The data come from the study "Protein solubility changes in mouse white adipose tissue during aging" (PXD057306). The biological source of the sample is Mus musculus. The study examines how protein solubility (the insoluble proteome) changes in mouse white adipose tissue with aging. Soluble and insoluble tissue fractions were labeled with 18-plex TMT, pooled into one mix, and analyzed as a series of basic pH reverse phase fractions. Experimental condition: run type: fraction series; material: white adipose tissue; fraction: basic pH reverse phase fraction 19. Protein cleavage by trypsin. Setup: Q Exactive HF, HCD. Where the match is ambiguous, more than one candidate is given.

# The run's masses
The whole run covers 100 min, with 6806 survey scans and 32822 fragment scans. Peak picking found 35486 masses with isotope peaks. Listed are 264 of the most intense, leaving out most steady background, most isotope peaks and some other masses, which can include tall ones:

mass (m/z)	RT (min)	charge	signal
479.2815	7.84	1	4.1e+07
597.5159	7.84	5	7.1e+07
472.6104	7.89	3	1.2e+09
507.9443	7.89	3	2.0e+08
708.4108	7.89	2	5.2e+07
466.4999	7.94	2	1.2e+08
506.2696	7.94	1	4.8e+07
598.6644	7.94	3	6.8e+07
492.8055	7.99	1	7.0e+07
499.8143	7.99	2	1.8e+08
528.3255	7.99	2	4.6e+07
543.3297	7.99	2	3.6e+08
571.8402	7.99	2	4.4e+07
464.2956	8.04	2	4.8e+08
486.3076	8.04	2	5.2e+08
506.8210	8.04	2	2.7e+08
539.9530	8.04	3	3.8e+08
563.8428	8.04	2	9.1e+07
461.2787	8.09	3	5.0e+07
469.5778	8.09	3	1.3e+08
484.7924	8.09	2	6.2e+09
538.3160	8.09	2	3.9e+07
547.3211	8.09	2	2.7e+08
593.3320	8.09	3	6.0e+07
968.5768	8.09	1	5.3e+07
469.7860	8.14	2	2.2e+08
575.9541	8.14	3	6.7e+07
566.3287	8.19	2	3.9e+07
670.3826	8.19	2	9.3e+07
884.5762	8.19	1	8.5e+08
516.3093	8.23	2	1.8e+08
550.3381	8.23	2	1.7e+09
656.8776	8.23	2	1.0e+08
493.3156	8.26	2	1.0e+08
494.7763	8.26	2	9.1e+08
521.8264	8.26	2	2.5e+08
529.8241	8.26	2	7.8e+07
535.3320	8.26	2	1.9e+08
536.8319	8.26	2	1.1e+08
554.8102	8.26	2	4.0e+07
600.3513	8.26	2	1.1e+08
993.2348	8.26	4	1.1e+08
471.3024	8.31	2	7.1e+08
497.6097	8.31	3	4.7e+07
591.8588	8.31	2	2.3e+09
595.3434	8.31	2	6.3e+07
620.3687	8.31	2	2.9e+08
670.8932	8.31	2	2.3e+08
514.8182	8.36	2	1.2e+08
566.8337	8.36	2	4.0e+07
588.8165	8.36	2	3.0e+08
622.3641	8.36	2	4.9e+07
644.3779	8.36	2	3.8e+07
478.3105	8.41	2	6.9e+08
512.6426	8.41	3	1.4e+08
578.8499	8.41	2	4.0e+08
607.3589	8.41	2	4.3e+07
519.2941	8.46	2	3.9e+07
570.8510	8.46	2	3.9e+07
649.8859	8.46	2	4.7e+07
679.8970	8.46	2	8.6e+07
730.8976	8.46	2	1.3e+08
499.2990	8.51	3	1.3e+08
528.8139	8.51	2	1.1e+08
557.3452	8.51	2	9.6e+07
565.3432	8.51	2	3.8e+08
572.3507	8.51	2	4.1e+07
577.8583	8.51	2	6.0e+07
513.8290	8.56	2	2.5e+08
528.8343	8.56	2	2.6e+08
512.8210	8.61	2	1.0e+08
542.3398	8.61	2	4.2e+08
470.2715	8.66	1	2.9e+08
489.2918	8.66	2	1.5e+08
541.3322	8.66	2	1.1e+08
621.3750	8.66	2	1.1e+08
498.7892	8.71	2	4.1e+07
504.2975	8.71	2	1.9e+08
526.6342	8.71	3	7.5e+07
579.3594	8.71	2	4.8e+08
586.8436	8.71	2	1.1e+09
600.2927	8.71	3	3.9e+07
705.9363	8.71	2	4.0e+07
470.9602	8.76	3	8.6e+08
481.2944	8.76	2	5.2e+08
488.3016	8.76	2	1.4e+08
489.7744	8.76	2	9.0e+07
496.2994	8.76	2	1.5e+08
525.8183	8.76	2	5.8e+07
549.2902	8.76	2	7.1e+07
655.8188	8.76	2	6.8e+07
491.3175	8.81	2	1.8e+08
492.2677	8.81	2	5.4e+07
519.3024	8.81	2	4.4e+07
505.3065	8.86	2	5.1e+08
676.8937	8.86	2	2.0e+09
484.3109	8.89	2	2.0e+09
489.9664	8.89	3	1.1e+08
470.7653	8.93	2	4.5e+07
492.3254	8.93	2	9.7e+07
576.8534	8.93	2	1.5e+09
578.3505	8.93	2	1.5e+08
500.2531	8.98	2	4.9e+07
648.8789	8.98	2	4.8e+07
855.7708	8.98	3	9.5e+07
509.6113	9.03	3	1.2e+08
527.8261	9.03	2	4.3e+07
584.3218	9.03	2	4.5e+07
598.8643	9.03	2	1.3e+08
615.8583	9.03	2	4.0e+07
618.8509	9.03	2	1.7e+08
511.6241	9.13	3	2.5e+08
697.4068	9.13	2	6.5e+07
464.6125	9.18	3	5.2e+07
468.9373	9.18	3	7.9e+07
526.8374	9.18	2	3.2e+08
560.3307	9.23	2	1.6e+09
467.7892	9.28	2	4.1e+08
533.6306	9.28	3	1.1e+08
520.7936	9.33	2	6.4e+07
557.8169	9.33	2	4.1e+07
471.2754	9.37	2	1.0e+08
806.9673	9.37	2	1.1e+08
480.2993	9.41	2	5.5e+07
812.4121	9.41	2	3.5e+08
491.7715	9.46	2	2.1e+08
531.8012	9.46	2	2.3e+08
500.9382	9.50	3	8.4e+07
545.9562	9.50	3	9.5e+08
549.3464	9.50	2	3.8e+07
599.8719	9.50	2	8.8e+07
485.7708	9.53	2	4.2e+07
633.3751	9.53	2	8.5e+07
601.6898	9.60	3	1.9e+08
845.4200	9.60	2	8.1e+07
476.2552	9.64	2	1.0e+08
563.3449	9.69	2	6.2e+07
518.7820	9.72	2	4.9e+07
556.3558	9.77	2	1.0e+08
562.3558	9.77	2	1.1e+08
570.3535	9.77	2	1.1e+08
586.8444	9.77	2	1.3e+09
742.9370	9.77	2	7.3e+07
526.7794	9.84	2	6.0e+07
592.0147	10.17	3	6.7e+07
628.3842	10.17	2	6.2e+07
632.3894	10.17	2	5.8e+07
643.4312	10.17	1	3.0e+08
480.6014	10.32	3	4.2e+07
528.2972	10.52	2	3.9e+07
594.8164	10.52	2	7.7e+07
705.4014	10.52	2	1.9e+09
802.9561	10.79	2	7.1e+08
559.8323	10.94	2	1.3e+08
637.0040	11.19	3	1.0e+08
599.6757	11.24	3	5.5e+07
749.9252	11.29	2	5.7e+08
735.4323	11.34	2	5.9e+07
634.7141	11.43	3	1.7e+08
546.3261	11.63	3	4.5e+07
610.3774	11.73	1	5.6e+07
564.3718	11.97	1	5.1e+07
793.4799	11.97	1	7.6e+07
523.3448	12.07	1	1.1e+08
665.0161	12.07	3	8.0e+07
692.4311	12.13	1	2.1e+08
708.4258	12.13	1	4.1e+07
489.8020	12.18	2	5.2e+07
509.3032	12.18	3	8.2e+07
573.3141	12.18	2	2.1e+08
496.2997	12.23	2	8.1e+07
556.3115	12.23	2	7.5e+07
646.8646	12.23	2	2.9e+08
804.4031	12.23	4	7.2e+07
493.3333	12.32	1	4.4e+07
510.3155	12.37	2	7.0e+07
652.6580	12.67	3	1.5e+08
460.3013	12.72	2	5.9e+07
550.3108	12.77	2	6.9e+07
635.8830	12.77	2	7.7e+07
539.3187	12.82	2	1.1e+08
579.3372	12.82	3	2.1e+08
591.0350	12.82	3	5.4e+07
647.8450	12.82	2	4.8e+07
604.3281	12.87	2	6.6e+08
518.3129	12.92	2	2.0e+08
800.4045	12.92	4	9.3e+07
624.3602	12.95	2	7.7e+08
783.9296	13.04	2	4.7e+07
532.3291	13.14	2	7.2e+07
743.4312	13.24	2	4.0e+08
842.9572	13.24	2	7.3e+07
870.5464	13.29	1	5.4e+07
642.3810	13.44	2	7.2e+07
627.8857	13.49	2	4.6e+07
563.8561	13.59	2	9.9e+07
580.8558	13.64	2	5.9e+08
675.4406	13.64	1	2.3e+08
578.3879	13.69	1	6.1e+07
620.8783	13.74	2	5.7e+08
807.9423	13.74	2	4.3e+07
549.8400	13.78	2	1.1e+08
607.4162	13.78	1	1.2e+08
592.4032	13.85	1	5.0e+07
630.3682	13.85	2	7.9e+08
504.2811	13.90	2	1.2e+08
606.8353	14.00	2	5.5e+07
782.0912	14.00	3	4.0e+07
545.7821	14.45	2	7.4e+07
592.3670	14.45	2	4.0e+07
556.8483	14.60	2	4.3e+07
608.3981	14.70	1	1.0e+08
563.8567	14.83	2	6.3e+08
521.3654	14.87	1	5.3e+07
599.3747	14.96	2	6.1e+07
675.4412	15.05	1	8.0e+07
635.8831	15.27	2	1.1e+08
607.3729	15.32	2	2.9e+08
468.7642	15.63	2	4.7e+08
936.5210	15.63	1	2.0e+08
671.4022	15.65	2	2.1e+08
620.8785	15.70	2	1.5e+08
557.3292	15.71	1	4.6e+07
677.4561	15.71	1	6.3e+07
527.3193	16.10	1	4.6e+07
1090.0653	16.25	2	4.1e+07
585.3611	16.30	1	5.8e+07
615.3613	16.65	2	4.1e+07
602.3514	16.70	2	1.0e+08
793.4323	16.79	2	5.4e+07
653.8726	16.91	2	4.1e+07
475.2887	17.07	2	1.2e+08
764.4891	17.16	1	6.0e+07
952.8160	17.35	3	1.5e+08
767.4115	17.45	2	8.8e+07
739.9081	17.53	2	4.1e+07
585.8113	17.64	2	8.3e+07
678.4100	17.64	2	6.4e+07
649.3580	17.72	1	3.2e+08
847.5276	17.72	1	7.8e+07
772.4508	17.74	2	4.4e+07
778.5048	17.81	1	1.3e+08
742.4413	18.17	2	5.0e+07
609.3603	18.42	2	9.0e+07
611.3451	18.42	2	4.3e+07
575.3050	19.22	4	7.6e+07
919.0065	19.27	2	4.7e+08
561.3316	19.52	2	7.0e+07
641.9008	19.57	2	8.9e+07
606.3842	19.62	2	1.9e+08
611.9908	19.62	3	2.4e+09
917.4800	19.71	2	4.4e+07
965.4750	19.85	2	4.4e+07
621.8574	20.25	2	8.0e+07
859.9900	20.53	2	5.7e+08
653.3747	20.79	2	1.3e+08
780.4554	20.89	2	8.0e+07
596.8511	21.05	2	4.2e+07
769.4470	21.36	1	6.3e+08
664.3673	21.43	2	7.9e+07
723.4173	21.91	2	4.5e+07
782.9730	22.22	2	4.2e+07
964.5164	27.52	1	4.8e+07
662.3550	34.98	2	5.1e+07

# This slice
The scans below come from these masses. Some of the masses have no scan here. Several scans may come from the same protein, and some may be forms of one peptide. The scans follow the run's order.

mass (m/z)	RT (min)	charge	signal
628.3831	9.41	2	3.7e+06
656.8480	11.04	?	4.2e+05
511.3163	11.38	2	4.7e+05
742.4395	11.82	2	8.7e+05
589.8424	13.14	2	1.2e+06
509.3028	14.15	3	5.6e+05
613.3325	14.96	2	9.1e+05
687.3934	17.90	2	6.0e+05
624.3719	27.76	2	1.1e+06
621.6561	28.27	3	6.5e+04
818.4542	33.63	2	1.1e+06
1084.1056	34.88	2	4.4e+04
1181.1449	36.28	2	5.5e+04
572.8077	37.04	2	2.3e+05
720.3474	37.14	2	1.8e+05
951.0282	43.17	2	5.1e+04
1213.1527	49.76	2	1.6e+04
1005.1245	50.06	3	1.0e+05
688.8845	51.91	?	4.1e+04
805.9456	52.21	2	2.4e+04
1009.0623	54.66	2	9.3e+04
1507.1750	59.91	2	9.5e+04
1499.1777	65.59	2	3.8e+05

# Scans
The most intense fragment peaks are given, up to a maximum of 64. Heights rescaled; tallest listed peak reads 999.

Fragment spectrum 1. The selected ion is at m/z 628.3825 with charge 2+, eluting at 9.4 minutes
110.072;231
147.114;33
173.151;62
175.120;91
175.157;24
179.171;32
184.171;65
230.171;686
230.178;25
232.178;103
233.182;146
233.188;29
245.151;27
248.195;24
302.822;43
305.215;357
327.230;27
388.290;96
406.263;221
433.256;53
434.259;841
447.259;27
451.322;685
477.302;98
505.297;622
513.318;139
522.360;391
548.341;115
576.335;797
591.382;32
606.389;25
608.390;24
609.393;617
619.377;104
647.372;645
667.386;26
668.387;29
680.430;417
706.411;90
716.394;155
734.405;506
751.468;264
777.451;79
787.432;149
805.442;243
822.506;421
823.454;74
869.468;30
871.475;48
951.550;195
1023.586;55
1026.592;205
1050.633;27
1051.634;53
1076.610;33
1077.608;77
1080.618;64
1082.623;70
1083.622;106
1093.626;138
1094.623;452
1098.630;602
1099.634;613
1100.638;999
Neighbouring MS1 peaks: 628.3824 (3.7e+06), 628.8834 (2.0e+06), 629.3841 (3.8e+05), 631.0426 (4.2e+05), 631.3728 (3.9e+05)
Peptide: [+304.2071]-EAAASAK[+304.2071] 99%
Labelled peaks: 305.22 -> whole tag, 406.26 -> a1+, 434.26 -> b1+, 451.32 -> y1+, 477.30 -> a2+, 505.30 -> b2+, 522.36 -> y2+, 548.34 -> a3+, 576.34 -> b3+, 591.38 -> y3-H2O+, 609.39 -> y3+, 619.38 -> parent-H2O++, 647.37 -> b4+, 680.43 -> y4+, 706.41 -> a5+, 716.39 -> b5-H2O+, 734.41 -> b5+, 751.47 -> y5+, 777.45 -> a6+, 787.43 -> b6-H2O+, 805.44 -> b6+, 822.51 -> y6+

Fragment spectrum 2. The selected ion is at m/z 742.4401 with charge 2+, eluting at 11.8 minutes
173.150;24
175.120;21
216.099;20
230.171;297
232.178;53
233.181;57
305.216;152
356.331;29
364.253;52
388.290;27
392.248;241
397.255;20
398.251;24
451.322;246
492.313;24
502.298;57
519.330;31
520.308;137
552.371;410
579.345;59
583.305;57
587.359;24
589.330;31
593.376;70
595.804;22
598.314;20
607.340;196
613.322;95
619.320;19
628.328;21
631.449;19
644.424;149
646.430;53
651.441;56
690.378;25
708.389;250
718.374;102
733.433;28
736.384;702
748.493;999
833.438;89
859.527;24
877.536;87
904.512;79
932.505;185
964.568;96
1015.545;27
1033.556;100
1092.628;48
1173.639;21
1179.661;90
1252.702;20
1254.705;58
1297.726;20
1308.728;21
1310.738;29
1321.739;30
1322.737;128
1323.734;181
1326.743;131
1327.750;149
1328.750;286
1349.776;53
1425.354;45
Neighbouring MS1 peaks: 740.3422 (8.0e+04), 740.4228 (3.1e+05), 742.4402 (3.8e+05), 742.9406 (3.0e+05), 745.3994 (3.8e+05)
Peptide: [+304.2071]-SQSEPVTK[+304.2071] 99%
Labelled peaks: 216.10 -> int QS, 305.22 -> whole tag, 364.25 -> a1+, 392.25 -> b1+, 451.32 -> y1+, 492.31 -> a2+, 502.30 -> b2-H2O+, 520.31 -> b2+, 552.37 -> y2+, 579.35 -> a3+, 589.33 -> b3-H2O+, 607.34 -> b3+, 651.44 -> y3+, 708.39 -> a4+, 718.37 -> b4-H2O+, 733.43 -> parent-H2O++, 736.38 -> b4+, 748.49 -> y4+, 833.44 -> b5+, 859.53 -> y5-H2O+, 877.54 -> y5+, 904.51 -> a6+, 932.51 -> b6+, 964.57 -> y6+, 1015.55 -> b7-H2O+, 1033.56 -> b7+, 1092.63 -> y7+

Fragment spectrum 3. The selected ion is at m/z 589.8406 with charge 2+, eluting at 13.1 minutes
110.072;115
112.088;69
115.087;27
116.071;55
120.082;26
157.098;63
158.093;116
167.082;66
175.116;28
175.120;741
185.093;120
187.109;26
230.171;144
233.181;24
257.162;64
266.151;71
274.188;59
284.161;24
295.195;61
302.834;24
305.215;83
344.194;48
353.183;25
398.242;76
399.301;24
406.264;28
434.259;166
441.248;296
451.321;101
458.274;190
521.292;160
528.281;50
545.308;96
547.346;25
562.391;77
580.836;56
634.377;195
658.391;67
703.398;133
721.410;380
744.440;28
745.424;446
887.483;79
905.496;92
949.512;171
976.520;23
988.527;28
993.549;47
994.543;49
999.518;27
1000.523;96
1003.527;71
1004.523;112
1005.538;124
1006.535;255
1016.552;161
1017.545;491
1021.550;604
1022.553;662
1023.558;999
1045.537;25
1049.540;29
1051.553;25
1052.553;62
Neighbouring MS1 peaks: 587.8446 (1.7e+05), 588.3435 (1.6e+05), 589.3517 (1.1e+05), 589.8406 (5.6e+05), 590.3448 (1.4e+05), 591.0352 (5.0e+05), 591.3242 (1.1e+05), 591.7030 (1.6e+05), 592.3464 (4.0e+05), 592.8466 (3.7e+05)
Peptide: [+304.2071]-ESLSPSVR 99%
Labelled peaks: 112.09 -> Imm-R-NH3, 158.09 -> y1-NH3+, 175.12 -> y1+, 257.16 -> y2-NH3+, 266.15 -> int PSV-H2O, 274.19 -> y2+, 284.16 -> int PSV, 305.22 -> whole tag, 344.19 -> y3-NH3+, 406.26 -> a1+, 434.26 -> b1+, 441.25 -> y4-NH3+, 458.27 -> y4+, 521.29 -> b2+, 528.28 -> y5-NH3+, 545.31 -> y5+, 580.84 -> parent-H2O++, 634.38 -> b3+, 658.39 -> y6+, 703.40 -> b4-H2O+, 721.41 -> b4+, 745.42 -> y7+, 887.48 -> b6-H2O+, 905.50 -> b6+

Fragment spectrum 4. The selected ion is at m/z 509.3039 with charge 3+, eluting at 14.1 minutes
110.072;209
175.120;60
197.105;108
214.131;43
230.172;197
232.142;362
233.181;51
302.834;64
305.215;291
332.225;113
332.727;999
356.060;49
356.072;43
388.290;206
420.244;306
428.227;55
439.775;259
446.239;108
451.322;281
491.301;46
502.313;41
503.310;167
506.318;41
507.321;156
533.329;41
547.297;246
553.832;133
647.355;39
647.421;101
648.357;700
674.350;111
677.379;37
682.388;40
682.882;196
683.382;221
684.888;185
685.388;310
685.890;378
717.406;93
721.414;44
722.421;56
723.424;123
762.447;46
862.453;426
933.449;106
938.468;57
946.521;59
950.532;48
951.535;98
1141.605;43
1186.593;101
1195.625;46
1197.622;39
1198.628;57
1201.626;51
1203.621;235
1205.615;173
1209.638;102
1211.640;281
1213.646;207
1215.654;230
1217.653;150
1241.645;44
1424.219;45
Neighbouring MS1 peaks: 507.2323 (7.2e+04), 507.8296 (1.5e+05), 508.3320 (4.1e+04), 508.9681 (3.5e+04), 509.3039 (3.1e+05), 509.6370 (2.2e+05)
Peptide: [+304.2071]-DLDVDGRK[+304.2071] 95%
Labelled peaks: 305.22 -> whole tag, 332.73 -> y3++, 420.24 -> b1+, 428.23 -> int VDGR, 439.78 -> y5++, 451.32 -> y1+, 533.33 -> b2+, 553.83 -> y7++, 647.42 -> y3-NH3+, 648.36 -> b3+, 762.45 -> y4-NH3+, 862.45 -> b5+

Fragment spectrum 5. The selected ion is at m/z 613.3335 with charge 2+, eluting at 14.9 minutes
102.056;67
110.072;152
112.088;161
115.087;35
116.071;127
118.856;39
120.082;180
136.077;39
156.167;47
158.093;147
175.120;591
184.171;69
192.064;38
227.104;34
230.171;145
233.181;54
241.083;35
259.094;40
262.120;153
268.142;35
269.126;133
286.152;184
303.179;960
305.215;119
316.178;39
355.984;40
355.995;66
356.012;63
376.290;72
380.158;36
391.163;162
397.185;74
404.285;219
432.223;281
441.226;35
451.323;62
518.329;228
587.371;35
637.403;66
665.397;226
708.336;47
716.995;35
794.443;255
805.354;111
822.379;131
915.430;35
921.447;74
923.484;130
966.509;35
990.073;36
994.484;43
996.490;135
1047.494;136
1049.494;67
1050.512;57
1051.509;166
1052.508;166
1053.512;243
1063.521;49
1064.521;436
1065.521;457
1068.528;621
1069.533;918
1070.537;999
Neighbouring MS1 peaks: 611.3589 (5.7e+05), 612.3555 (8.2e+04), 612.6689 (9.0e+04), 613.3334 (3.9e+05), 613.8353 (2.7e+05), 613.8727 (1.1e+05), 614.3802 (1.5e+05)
Peptide: [+304.2071]-VNFEEQR 99%
Labelled peaks: 102.06 -> Imm-E, 112.09 -> Imm-R-NH3, 120.08 -> Imm-F, 158.09 -> y1-NH3+, 175.12 -> y1+, 286.15 -> y2-NH3+, 303.18 -> y2+, 305.22 -> whole tag, 376.29 -> a1+, 391.16 -> int NFE, 404.29 -> b1+, 432.22 -> y3+, 518.33 -> b2+, 637.40 -> a3+, 665.40 -> b3+, 708.34 -> y5+, 794.44 -> b4+, 805.35 -> y6-NH3+, 822.38 -> y6+, 923.48 -> b5+

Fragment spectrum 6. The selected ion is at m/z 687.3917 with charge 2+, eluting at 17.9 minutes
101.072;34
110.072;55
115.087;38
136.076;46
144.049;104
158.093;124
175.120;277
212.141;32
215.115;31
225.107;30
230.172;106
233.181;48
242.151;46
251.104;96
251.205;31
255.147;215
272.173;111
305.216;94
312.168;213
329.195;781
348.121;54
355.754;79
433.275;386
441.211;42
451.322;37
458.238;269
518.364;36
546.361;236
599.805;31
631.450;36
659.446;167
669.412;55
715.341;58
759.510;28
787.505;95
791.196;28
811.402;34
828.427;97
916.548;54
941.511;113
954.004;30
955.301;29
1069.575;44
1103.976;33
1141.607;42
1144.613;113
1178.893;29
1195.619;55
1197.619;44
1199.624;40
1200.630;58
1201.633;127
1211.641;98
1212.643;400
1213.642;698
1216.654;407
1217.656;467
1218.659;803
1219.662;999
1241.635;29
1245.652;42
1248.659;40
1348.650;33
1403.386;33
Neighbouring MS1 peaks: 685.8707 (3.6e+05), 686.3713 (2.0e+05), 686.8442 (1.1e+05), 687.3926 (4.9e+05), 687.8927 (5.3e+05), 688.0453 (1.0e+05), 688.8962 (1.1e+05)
Peptide: [+304.2071]-QILQEEGPR 99%
Labelled peaks: 101.07 -> Imm-Q, 158.09 -> y1-NH3+, 175.12 -> y1+, 255.15 -> y2-NH3+, 272.17 -> y2+, 305.22 -> whole tag, 312.17 -> y3-NH3+, 329.20 -> y3+, 433.28 -> b1+, 441.21 -> y4-NH3+, 458.24 -> y4+, 518.36 -> a2+, 546.36 -> b2+, 631.45 -> a3+, 659.45 -> b3+, 715.34 -> y6+, 759.51 -> a4+, 787.51 -> b4+, 811.40 -> y7-NH3+, 828.43 -> y7+, 916.55 -> b5+, 941.51 -> y8+

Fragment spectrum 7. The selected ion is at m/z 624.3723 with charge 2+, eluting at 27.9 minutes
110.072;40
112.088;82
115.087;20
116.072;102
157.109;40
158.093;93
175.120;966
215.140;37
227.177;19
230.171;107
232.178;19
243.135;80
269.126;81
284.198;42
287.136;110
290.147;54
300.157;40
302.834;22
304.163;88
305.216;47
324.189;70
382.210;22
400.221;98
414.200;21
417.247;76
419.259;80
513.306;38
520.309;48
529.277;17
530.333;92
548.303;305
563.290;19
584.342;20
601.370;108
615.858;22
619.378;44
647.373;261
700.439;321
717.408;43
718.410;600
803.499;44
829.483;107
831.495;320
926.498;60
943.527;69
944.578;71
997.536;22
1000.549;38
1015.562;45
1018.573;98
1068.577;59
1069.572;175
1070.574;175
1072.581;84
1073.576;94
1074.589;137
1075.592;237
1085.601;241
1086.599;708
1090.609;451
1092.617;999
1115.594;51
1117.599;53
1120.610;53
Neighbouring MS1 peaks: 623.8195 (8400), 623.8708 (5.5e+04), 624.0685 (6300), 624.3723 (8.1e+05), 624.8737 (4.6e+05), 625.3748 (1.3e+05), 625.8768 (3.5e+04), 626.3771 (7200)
Peptide: [+304.2071]-NEVALLER 99%
Labelled peaks: 112.09 -> Imm-R-NH3, 157.11 -> y1-H2O+, 158.09 -> y1-NH3+, 175.12 -> y1+, 215.14 -> int LE-CO, 227.18 -> int LL, 243.14 -> int LE, 284.20 -> int VAL, 287.14 -> y2-NH3+, 300.16 -> int EVA, 304.16 -> y2+, 305.22 -> whole tag, 400.22 -> y3-NH3+, 417.25 -> y3+, 419.26 -> b1+, 513.31 -> y4-NH3+, 520.31 -> a2+, 530.33 -> y4+, 548.30 -> b2+, 584.34 -> y5-NH3+, 601.37 -> y5+, 615.86 -> parent-NH3++, 619.38 -> a3+, 647.37 -> b3+, 700.44 -> y6+, 718.41 -> b4+, 803.50 -> a5+, 829.48 -> y7+, 831.50 -> b5+, 944.58 -> b6+

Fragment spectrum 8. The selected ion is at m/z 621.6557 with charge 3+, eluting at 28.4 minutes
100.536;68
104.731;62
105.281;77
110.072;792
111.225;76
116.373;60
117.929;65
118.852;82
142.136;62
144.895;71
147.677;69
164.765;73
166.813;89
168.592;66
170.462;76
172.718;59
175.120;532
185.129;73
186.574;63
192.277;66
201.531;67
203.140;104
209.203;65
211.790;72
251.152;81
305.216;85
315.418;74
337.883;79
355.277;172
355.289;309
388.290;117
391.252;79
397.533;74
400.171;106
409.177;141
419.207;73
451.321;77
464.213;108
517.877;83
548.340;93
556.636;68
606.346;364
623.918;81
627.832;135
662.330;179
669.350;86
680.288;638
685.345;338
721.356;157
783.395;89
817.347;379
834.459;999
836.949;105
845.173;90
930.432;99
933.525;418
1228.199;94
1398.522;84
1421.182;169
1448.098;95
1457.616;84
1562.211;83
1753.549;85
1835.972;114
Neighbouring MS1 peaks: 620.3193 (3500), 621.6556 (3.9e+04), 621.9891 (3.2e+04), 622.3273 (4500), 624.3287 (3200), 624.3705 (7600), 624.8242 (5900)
Peptide: [+304.2071]-ETALDVLHSESSDR 99%
Labelled peaks: 110.07 -> Imm-H, 175.12 -> y1+, 185.13 -> int AL, 251.15 -> int LH, 305.22 -> whole tag, 400.17 -> y7-H2O++, 409.18 -> y7++, 464.21 -> y4+, 606.35 -> b3+, 680.29 -> y6+, 817.35 -> y7+, 834.46 -> b5+, 930.43 -> y8+, 933.53 -> b6+

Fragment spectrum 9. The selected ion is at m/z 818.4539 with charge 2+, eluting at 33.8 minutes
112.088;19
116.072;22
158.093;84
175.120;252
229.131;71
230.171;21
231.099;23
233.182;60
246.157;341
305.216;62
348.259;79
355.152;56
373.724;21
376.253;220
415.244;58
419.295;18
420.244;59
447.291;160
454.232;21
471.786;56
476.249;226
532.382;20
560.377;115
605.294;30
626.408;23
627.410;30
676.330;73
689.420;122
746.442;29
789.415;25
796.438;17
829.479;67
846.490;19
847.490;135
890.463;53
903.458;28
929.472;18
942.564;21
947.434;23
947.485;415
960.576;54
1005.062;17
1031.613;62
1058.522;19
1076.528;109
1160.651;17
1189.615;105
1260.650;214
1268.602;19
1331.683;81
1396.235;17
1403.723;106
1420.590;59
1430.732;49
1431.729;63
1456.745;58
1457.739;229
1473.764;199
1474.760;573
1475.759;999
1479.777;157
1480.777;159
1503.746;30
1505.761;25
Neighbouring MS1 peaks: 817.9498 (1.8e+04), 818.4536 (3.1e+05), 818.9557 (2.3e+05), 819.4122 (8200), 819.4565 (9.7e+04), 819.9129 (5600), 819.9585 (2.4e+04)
Peptide: [+304.2071]-AALEGTLAETEAR 99%
Labelled peaks: 112.09 -> Imm-R-NH3, 158.09 -> y1-NH3+, 175.12 -> y1+, 229.13 -> y2-NH3+, 231.10 -> int ET, 246.16 -> y2+, 305.22 -> whole tag, 348.26 -> a1+, 376.25 -> b1+, 419.30 -> a2+, 447.29 -> b2+, 476.25 -> y4+, 532.38 -> a3+, 560.38 -> b3+, 605.29 -> y5+, 676.33 -> y6+, 689.42 -> b4+, 746.44 -> b5+, 789.42 -> y7+, 829.48 -> b6-H2O+, 847.49 -> b6+, 890.46 -> y8+, 929.47 -> y9-H2O+, 942.56 -> b7-H2O+, 947.49 -> y9+, 960.58 -> b7+, 1031.61 -> b8+, 1058.52 -> y10-H2O+, 1076.53 -> y10+, 1160.65 -> b9+, 1189.62 -> y11+, 1260.65 -> y12+

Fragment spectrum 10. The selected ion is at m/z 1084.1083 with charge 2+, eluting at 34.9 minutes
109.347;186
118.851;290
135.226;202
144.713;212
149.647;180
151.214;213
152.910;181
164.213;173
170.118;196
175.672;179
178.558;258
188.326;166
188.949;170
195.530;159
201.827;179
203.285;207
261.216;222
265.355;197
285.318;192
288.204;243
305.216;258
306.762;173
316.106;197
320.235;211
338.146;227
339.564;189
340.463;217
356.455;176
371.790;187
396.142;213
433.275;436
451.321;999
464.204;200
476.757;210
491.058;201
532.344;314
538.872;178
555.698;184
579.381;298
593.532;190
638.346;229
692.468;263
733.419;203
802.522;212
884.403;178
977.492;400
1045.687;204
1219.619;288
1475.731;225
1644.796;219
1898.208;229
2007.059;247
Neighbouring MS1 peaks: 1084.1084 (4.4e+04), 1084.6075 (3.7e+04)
Peptide: [+304.2071]-QVSGGEDEIQQLQK[+304.2071] 99%
Labelled peaks: 305.22 -> whole tag, 433.28 -> b1+, 451.32 -> y1+, 532.34 -> b2+, 579.38 -> y2+, 692.47 -> y3+, 733.42 -> b5+, 977.49 -> b7+, 1219.62 -> b9+, 1475.73 -> b11+

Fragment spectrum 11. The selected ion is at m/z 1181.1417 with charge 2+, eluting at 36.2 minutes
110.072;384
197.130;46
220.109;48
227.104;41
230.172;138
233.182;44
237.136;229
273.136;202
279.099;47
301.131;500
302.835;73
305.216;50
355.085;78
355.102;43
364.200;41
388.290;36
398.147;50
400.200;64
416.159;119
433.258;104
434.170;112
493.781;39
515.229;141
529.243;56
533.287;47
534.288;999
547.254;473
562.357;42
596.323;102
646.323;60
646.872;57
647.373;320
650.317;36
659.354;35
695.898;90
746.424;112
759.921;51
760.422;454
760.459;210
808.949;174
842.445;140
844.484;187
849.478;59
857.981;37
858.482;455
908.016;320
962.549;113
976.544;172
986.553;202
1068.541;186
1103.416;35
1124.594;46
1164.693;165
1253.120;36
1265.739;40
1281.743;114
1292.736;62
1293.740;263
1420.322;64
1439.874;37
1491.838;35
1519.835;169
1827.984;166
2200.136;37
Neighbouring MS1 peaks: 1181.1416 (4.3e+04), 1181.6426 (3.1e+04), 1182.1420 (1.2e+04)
Peptide: [+304.2071]-GGDPTK[+304.2071]EPEPVVHYDI 99%
Labelled peaks: 110.07 -> Imm-H, 197.13 -> int PV, 227.10 -> int EP, 237.14 -> int VH, 273.14 -> int HY-CO, 279.10 -> int YD, 301.13 -> int HY, 305.22 -> whole tag, 400.20 -> int VHY, 416.16 -> int HYD, 433.26 -> int PVVH, 515.23 -> int VHYD, 529.24 -> y4-H2O+, 534.29 -> b3+, 547.25 -> y4+, 562.36 -> int K[+304.2071]E, 596.32 -> int PVVHY, 646.32 -> y5+, 659.35 -> int PEPVVH, 695.90 -> b8++, 760.42 -> b9++, 760.46 -> int PTK[+304.2071]E, 808.95 -> b10++, 842.45 -> y7+, 849.48 -> b11-H2O++, 858.48 -> b11++, 908.02 -> b12++, 976.54 -> b13++, 986.55 -> int PTK[+304.2071]EPE, 1068.54 -> y9+, 1164.69 -> b6+, 1265.74 -> a7+, 1293.74 -> b7+, 1491.84 -> a9+, 1519.84 -> b9+, 1827.98 -> y13+

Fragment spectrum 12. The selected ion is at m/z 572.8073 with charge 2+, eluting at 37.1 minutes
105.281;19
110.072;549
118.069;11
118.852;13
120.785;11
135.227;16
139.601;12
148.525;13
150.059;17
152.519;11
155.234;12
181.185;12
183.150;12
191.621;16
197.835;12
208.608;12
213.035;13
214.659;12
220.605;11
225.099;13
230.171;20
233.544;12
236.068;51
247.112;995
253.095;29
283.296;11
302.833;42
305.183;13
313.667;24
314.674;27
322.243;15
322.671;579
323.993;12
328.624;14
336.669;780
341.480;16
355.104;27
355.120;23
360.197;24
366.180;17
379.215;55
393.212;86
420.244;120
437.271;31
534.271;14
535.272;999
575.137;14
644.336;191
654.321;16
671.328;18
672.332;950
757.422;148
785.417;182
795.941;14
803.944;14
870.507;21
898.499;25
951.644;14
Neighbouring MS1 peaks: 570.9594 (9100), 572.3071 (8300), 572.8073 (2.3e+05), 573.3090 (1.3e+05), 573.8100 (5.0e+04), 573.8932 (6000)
Peptide: [+304.2071]-DDHLLPM 99%
Labelled peaks: 110.07 -> Imm-H, 150.06 -> y1+, 225.10 -> int DH-CO, 247.11 -> y2+, 253.10 -> int DH, 360.20 -> y3+, 366.18 -> int DHL, 393.21 -> b4++, 420.24 -> b1+, 535.27 -> b2+, 644.34 -> a3+, 654.32 -> b3-H2O+, 672.33 -> b3+, 757.42 -> a4+, 785.42 -> b4+, 870.51 -> a5+, 898.50 -> b5+

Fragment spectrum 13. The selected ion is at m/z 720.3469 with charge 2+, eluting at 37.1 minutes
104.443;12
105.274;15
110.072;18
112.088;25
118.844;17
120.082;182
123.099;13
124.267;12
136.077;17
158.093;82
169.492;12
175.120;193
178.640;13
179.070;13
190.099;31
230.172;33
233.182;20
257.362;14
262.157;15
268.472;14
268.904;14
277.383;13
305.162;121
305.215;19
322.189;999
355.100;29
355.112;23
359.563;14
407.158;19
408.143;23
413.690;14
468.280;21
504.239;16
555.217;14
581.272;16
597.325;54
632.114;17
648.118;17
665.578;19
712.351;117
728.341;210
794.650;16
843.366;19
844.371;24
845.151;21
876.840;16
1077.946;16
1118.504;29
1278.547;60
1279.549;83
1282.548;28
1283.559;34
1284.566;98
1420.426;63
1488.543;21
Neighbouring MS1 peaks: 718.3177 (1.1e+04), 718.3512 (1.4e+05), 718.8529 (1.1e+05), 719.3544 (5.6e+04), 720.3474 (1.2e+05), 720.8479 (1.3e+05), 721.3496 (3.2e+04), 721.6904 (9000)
Peptide: [+304.2071]-YEDFSGDFR 99%
Labelled peaks: 112.09 -> Imm-R-NH3, 120.08 -> Imm-F, 136.08 -> Imm-Y, 158.09 -> y1-NH3+, 175.12 -> y1+, 305.16 -> y2-NH3+, 305.22 -> whole tag, 322.19 -> y2+, 407.16 -> int DFSG, 468.28 -> b1+, 581.27 -> y5+, 597.33 -> b2+, 712.35 -> b3+, 728.34 -> y6+, 843.37 -> y7+, 1118.50 -> b7+

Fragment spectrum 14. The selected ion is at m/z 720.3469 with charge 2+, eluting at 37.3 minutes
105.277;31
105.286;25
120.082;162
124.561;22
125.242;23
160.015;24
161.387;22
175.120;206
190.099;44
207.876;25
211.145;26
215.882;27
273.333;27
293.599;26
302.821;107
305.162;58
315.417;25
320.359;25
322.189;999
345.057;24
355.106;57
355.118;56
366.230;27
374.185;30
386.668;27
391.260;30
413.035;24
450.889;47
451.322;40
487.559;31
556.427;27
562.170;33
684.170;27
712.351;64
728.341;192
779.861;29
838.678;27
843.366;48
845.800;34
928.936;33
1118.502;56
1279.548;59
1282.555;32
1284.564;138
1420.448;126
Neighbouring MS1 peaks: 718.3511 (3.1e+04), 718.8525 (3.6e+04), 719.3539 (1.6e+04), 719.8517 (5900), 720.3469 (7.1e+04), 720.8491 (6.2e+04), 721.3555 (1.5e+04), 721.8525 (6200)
Same precursor as scan 13 and at about the same time. The peaks in common include that scan's b3+, b7+, y1+, y2+, y6+ and y7+.
Peptide: [+304.2071]-YEDFSGDFR 95%
Labelled peaks: 120.08 -> Imm-F, 175.12 -> y1+, 305.16 -> y2-NH3+, 322.19 -> y2+, 712.35 -> b3+, 728.34 -> y6+, 843.37 -> y7+, 1118.50 -> b7+

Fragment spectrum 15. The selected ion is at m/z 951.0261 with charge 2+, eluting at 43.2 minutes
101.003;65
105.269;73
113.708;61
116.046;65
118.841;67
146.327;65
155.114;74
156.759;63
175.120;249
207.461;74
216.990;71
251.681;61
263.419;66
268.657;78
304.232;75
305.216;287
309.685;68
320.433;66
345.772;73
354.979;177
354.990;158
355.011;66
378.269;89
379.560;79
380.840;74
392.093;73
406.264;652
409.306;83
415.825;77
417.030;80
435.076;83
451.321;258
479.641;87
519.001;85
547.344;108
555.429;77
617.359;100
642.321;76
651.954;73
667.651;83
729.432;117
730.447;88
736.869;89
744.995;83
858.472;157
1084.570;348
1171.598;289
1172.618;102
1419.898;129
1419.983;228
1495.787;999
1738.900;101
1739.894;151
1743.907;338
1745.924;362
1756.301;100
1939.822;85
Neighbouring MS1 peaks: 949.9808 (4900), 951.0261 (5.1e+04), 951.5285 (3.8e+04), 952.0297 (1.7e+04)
Peptide: [+304.2071]-TPNLSPEEEQLALR 99%
Labelled peaks: 175.12 -> y1+, 305.22 -> whole tag, 378.27 -> a1+, 406.26 -> b1+, 617.36 -> b3+, 729.43 -> y6+, 730.45 -> b4+, 858.47 -> y7+, 1084.57 -> y9+, 1171.60 -> y10+, 1172.62 -> b8+, 1495.79 -> y13+

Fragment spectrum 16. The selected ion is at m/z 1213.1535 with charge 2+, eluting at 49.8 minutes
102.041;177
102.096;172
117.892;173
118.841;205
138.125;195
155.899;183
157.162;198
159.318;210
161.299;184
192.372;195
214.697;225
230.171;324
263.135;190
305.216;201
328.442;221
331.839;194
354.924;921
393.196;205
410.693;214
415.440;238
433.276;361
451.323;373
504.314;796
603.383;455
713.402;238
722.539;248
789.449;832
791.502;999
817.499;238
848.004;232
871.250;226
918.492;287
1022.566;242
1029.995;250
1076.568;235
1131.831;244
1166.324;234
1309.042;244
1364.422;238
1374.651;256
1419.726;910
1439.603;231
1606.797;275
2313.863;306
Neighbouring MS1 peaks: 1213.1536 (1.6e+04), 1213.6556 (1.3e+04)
Peptide: [+304.2071]-QAVGEEPDEDLFPTAAK[+304.2071] 99%
Labelled peaks: 305.22 -> whole tag, 433.28 -> b1+, 451.32 -> y1+, 504.31 -> b2+, 603.38 -> b3+, 789.45 -> b5+, 791.50 -> y5+, 918.49 -> b6+, 1374.65 -> b10+

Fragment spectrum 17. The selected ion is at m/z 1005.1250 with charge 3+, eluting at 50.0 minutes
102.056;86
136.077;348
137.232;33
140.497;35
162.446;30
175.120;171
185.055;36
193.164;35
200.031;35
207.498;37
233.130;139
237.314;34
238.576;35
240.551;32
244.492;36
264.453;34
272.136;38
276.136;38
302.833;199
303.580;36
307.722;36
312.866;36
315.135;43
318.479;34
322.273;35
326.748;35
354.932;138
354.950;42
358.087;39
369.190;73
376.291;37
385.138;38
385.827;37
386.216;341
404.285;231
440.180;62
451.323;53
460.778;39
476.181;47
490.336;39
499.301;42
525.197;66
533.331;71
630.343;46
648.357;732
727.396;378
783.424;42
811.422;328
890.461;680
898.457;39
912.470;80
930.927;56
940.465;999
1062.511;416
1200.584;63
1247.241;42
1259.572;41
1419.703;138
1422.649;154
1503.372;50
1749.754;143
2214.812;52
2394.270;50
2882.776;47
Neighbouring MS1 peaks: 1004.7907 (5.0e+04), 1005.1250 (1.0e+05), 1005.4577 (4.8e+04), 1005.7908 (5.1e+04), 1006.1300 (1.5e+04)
Peptide: [+304.2071]-VEDYEPYPDDGM[+15.9949]GYGDYPMLPNR 90%
Labelled peaks: 102.06 -> Imm-E, 136.08 -> Imm-Y, 175.12 -> y1+, 272.14 -> y2-NH3+, 369.19 -> y3-NH3+, 376.29 -> a1+, 385.14 -> int PDDG, 386.22 -> y3+, 404.29 -> b1+, 499.30 -> y4+, 533.33 -> b2+, 630.34 -> y5+, 648.36 -> b3+, 727.40 -> y6+, 783.42 -> a4+, 811.42 -> b4+, 890.46 -> y7+, 912.47 -> a5+, 940.47 -> b5+, 1062.51 -> y9+, 1200.58 -> b7+, 1422.65 -> y13-CH4SO+, 1749.75 -> y16-CH4SO+

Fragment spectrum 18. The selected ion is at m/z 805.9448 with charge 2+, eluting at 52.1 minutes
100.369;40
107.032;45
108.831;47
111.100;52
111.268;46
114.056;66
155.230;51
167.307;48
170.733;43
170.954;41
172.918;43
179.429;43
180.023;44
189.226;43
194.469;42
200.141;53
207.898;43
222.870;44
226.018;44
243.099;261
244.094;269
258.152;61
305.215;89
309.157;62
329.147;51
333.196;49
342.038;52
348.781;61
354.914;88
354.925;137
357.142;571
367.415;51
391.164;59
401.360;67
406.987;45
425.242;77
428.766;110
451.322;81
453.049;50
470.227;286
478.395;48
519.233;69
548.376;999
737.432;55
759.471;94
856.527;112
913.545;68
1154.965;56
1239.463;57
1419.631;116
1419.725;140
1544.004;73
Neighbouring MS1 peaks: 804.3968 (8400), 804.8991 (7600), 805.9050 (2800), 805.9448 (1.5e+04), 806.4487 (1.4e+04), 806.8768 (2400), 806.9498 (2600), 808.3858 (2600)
Peptide: [+42.0106]-AENLLDGPPNPK[+304.2071] 99%
Labelled peaks: 114.06 -> b1+, 243.10 -> b2+, 244.09 -> int EN, 305.22 -> whole tag, 309.16 -> int PPN, 329.15 -> a3+, 357.14 -> b3+, 451.32 -> y1+, 470.23 -> b4+, 548.38 -> y2+, 759.47 -> y4+, 856.53 -> y5+, 913.55 -> y6+

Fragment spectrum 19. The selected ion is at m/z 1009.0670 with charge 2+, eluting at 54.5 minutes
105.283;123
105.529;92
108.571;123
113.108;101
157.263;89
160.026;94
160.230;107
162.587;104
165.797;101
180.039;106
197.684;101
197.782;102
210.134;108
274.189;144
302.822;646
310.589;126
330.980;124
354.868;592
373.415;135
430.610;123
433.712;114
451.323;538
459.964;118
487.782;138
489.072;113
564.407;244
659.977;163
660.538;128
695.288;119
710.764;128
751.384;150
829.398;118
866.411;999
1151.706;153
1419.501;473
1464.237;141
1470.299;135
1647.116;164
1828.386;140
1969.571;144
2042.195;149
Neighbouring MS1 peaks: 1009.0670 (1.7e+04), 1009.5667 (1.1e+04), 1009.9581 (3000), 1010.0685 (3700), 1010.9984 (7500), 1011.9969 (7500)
Peptide: [+304.2071]-ETTDDPVEYVLK[+304.2071] 90%
Labelled peaks: 451.32 -> y1+, 564.41 -> y2+, 751.38 -> b4+, 866.41 -> b5+, 1151.71 -> y7+

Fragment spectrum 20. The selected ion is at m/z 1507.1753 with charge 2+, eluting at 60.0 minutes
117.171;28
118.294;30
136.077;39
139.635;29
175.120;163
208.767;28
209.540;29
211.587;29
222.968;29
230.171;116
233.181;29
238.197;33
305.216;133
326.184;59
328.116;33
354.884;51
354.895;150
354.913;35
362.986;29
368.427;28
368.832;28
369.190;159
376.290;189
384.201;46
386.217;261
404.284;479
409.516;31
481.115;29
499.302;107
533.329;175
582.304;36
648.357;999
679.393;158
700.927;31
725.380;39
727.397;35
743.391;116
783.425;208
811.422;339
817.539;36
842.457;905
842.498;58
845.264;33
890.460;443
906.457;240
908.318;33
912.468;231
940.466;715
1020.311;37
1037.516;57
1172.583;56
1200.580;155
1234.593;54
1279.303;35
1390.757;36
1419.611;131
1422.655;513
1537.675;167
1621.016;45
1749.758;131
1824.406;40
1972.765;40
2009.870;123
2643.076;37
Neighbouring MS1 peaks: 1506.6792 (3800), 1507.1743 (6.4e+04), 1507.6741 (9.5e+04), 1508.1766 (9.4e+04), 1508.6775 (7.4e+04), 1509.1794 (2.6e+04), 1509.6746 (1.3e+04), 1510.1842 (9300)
Same neutral mass as scan 17, in a different charge state, but 10 min later. A modification may sit on another residue here, which would move the fragments between the two sites. Recurring here: scan 17's b2+, b3+, b4+, b5+, b7+, y1+, y3+ and y4+.
Peptide: [+304.2071]-VEDYEPYPDDGMGYGDYPM[+15.9949]LPNR 85% or [+304.2071]-VEDYEPYPDDGM[+15.9949]GYGDYPMLPNR 15%
The site of the modification is ambiguous.
Labelled peaks, assuming the first: 136.08 -> Imm-Y, 175.12 -> y1+, 305.22 -> whole tag, 328.12 -> int PDD, 369.19 -> y3-NH3+, 376.29 -> a1+, 386.22 -> y3+, 404.28 -> b1+, 499.30 -> y4+, 533.33 -> b2+, 648.36 -> b3+, 679.39 -> y6-CH4SO+, 743.39 -> y6+, 783.43 -> a4+, 811.42 -> b4+, 842.46 -> y7-CH4SO+, 906.46 -> y7+, 912.47 -> a5+, 940.47 -> b5+, 1037.52 -> b6+, 1172.58 -> a7+, 1200.58 -> b7+, 1234.59 -> y11-CH4SO+, 1422.66 -> y13-CH4SO+, 1537.68 -> y14-CH4SO+, 1749.76 -> y16-CH4SO+, 2009.87 -> y18-CH4SO+

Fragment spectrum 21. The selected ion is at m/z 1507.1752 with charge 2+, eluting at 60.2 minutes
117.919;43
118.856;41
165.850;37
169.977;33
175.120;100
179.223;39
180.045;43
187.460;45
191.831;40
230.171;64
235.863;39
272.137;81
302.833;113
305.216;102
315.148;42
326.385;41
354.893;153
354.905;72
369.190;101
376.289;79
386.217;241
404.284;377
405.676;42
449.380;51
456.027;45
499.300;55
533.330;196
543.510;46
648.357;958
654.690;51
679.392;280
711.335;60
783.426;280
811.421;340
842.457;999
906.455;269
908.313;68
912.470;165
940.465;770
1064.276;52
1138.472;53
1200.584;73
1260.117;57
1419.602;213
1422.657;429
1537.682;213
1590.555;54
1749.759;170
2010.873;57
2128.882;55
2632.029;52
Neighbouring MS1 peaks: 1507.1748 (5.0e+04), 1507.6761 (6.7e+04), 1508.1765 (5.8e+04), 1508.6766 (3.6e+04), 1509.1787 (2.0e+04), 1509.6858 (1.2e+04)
The same precursor as scan 20 and at about the same time. Recurring here: scan 20's b3+, b4+, b5+, b7+, y1+, y3+, y4+ and y7+.
Peptide: [+304.2071]-VEDYEPYPDDGMGYGDYPM[+15.9949]LPNR 90%
Labelled peaks: 175.12 -> y1+, 272.14 -> y2-NH3+, 305.22 -> whole tag, 369.19 -> y3-NH3+, 376.29 -> a1+, 386.22 -> y3+, 404.28 -> b1+, 499.30 -> y4+, 533.33 -> b2+, 648.36 -> b3+, 679.39 -> y6-CH4SO+, 783.43 -> a4+, 811.42 -> b4+, 842.46 -> y7-CH4SO+, 906.46 -> y7+, 912.47 -> a5+, 940.47 -> b5+, 1200.58 -> b7+, 1422.66 -> y13-CH4SO+, 1537.68 -> y14-CH4SO+, 1749.76 -> y16-CH4SO+

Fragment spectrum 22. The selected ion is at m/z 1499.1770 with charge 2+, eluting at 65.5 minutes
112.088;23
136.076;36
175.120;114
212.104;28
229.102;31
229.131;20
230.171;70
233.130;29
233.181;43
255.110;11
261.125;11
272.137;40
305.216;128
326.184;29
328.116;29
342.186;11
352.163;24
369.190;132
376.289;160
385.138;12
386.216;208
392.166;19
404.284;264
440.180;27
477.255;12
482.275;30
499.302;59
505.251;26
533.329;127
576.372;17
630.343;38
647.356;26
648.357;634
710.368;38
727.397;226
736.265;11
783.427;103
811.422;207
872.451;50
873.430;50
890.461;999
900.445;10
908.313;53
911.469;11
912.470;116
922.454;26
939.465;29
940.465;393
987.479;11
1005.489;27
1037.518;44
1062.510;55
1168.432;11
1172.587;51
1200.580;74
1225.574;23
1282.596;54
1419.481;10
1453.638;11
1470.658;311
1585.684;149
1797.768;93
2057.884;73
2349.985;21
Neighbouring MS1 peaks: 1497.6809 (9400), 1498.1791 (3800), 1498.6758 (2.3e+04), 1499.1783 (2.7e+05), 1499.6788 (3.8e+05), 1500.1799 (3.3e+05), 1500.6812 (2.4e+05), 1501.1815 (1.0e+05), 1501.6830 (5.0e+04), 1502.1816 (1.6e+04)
Relative to scan 21, this peptide measures about 16.00 Da lighter. Shared peaks include scan 21's b2+, b3+, b4+, b5+, b7+, y1+, y3+ and y4+. Moved by the same mass: that scan's y7+ to 890.46.
Peptide: [+304.2071]-VEDYEPYPDDGMGYGDYPMLPNR 99%
Labelled peaks: 112.09 -> Imm-R-NH3, 136.08 -> Imm-Y, 175.12 -> y1+, 212.10 -> int PN, 229.10 -> int PM, 233.13 -> int PY-CO, 261.13 -> int PY, 272.14 -> y2-NH3+, 305.22 -> whole tag, 328.12 -> int PDD, 342.19 -> int PML, 369.19 -> y3-NH3+, 376.29 -> a1+, 385.14 -> int PDDG, 386.22 -> y3+, 392.17 -> int YPM, 404.28 -> b1+, 482.28 -> y4-NH3+, 499.30 -> y4+, 505.25 -> int YPML, 533.33 -> b2+, 630.34 -> y5+, 648.36 -> b3+, 710.37 -> y6-NH3+, 727.40 -> y6+, 783.43 -> a4+, 811.42 -> b4+, 873.43 -> y7-NH3+, 890.46 -> y7+, 912.47 -> a5+, 922.45 -> b5-H2O+, 940.47 -> b5+, 987.48 -> y8-H2O+, 1005.49 -> y8+, 1037.52 -> b6+, 1062.51 -> y9+, 1172.59 -> a7+, 1200.58 -> b7+, 1225.57 -> y10+, 1282.60 -> y11+, 1453.64 -> y13-NH3+, 1470.66 -> y13+, 1585.68 -> y14+, 1797.77 -> y16+, 2057.88 -> y18+, 2349.99 -> y20+

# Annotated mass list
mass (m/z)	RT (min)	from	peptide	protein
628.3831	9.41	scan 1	[+304.2071]-EAAASAK[+304.2071]	Cc2d1b
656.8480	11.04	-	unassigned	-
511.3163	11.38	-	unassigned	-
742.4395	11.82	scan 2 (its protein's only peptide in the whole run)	[+304.2071]-SQSEPVTK[+304.2071]	Dst (rests on one peptide)
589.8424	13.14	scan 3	[+304.2071]-ESLSPSVR	Cc2d1b
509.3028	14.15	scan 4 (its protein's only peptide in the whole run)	[+304.2071]-DLDVDGRK[+304.2071]	Pctp (rests on one peptide)
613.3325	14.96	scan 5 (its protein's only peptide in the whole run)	[+304.2071]-VNFEEQR	Stat2 (rests on one peptide)
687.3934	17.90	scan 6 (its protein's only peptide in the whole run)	[+304.2071]-QILQEEGPR	Slc25a19 (rests on one peptide)
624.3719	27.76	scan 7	[+304.2071]-NEVALLER	M6pr
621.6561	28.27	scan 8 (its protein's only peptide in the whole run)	[+304.2071]-ETALDVLHSESSDR	Nf2 (rests on one peptide)
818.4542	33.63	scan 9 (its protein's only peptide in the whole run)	[+304.2071]-AALEGTLAETEAR	Krt19 (or a close relative) (rests on one peptide)
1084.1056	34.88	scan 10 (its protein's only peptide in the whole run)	[+304.2071]-QVSGGEDEIQQLQK[+304.2071]	Nipbl (rests on one peptide)
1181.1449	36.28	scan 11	[+304.2071]-GGDPTK[+304.2071]EPEPVVHYDI	Ndufb8
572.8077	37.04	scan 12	[+304.2071]-DDHLLPM	M6pr
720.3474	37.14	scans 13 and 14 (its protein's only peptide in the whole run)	[+304.2071]-YEDFSGDFR	Dock11 (rests on one peptide)
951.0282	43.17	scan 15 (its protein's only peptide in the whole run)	[+304.2071]-TPNLSPEEEQLALR	Uroc1 (rests on one peptide)
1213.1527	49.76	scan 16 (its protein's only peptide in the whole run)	[+304.2071]-QAVGEEPDEDLFPTAAK[+304.2071]	Ppan (rests on one peptide)
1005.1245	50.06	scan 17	[+304.2071]-VEDYEPYPDDGM[+15.9949]GYGDYPMLPNR	Ndufb8
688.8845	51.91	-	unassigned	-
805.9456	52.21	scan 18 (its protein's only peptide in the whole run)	[+42.0106]-AENLLDGPPNPK[+304.2071]	Crebbp (rests on one peptide)
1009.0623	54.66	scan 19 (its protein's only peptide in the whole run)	[+304.2071]-ETTDDPVEYVLK[+304.2071]	Hykk (rests on one peptide)
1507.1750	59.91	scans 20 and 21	[+304.2071]-VEDYEPYPDDGMGYGDYPM[+15.9949]LPNR	Ndufb8
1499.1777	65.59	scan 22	[+304.2071]-VEDYEPYPDDGMGYGDYPMLPNR	Ndufb8

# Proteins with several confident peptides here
- Scans 1 and 3: 2 peptides of Coiled-coil and C2 domain-containing protein 1B (Cc2d1b, Q8BRN9). These scans cover residues 178-184 and 517-524 of its 848 residues.
- Scans 7 and 12: 2 peptides of Cation-dependent mannose-6-phosphate receptor (M6pr, P24668). These scans cover residues 45-52 and 272-278 of its 278 residues.
- Scans 11, 17, 20, 21 and 22: 2 peptides of NADH dehydrogenase [ubiquinone] 1 beta subcomplex subunit 8, mitochondrial (Ndufb8, Q9D6J5). These scans cover residues 59-81 and 171-186 of its 186 residues.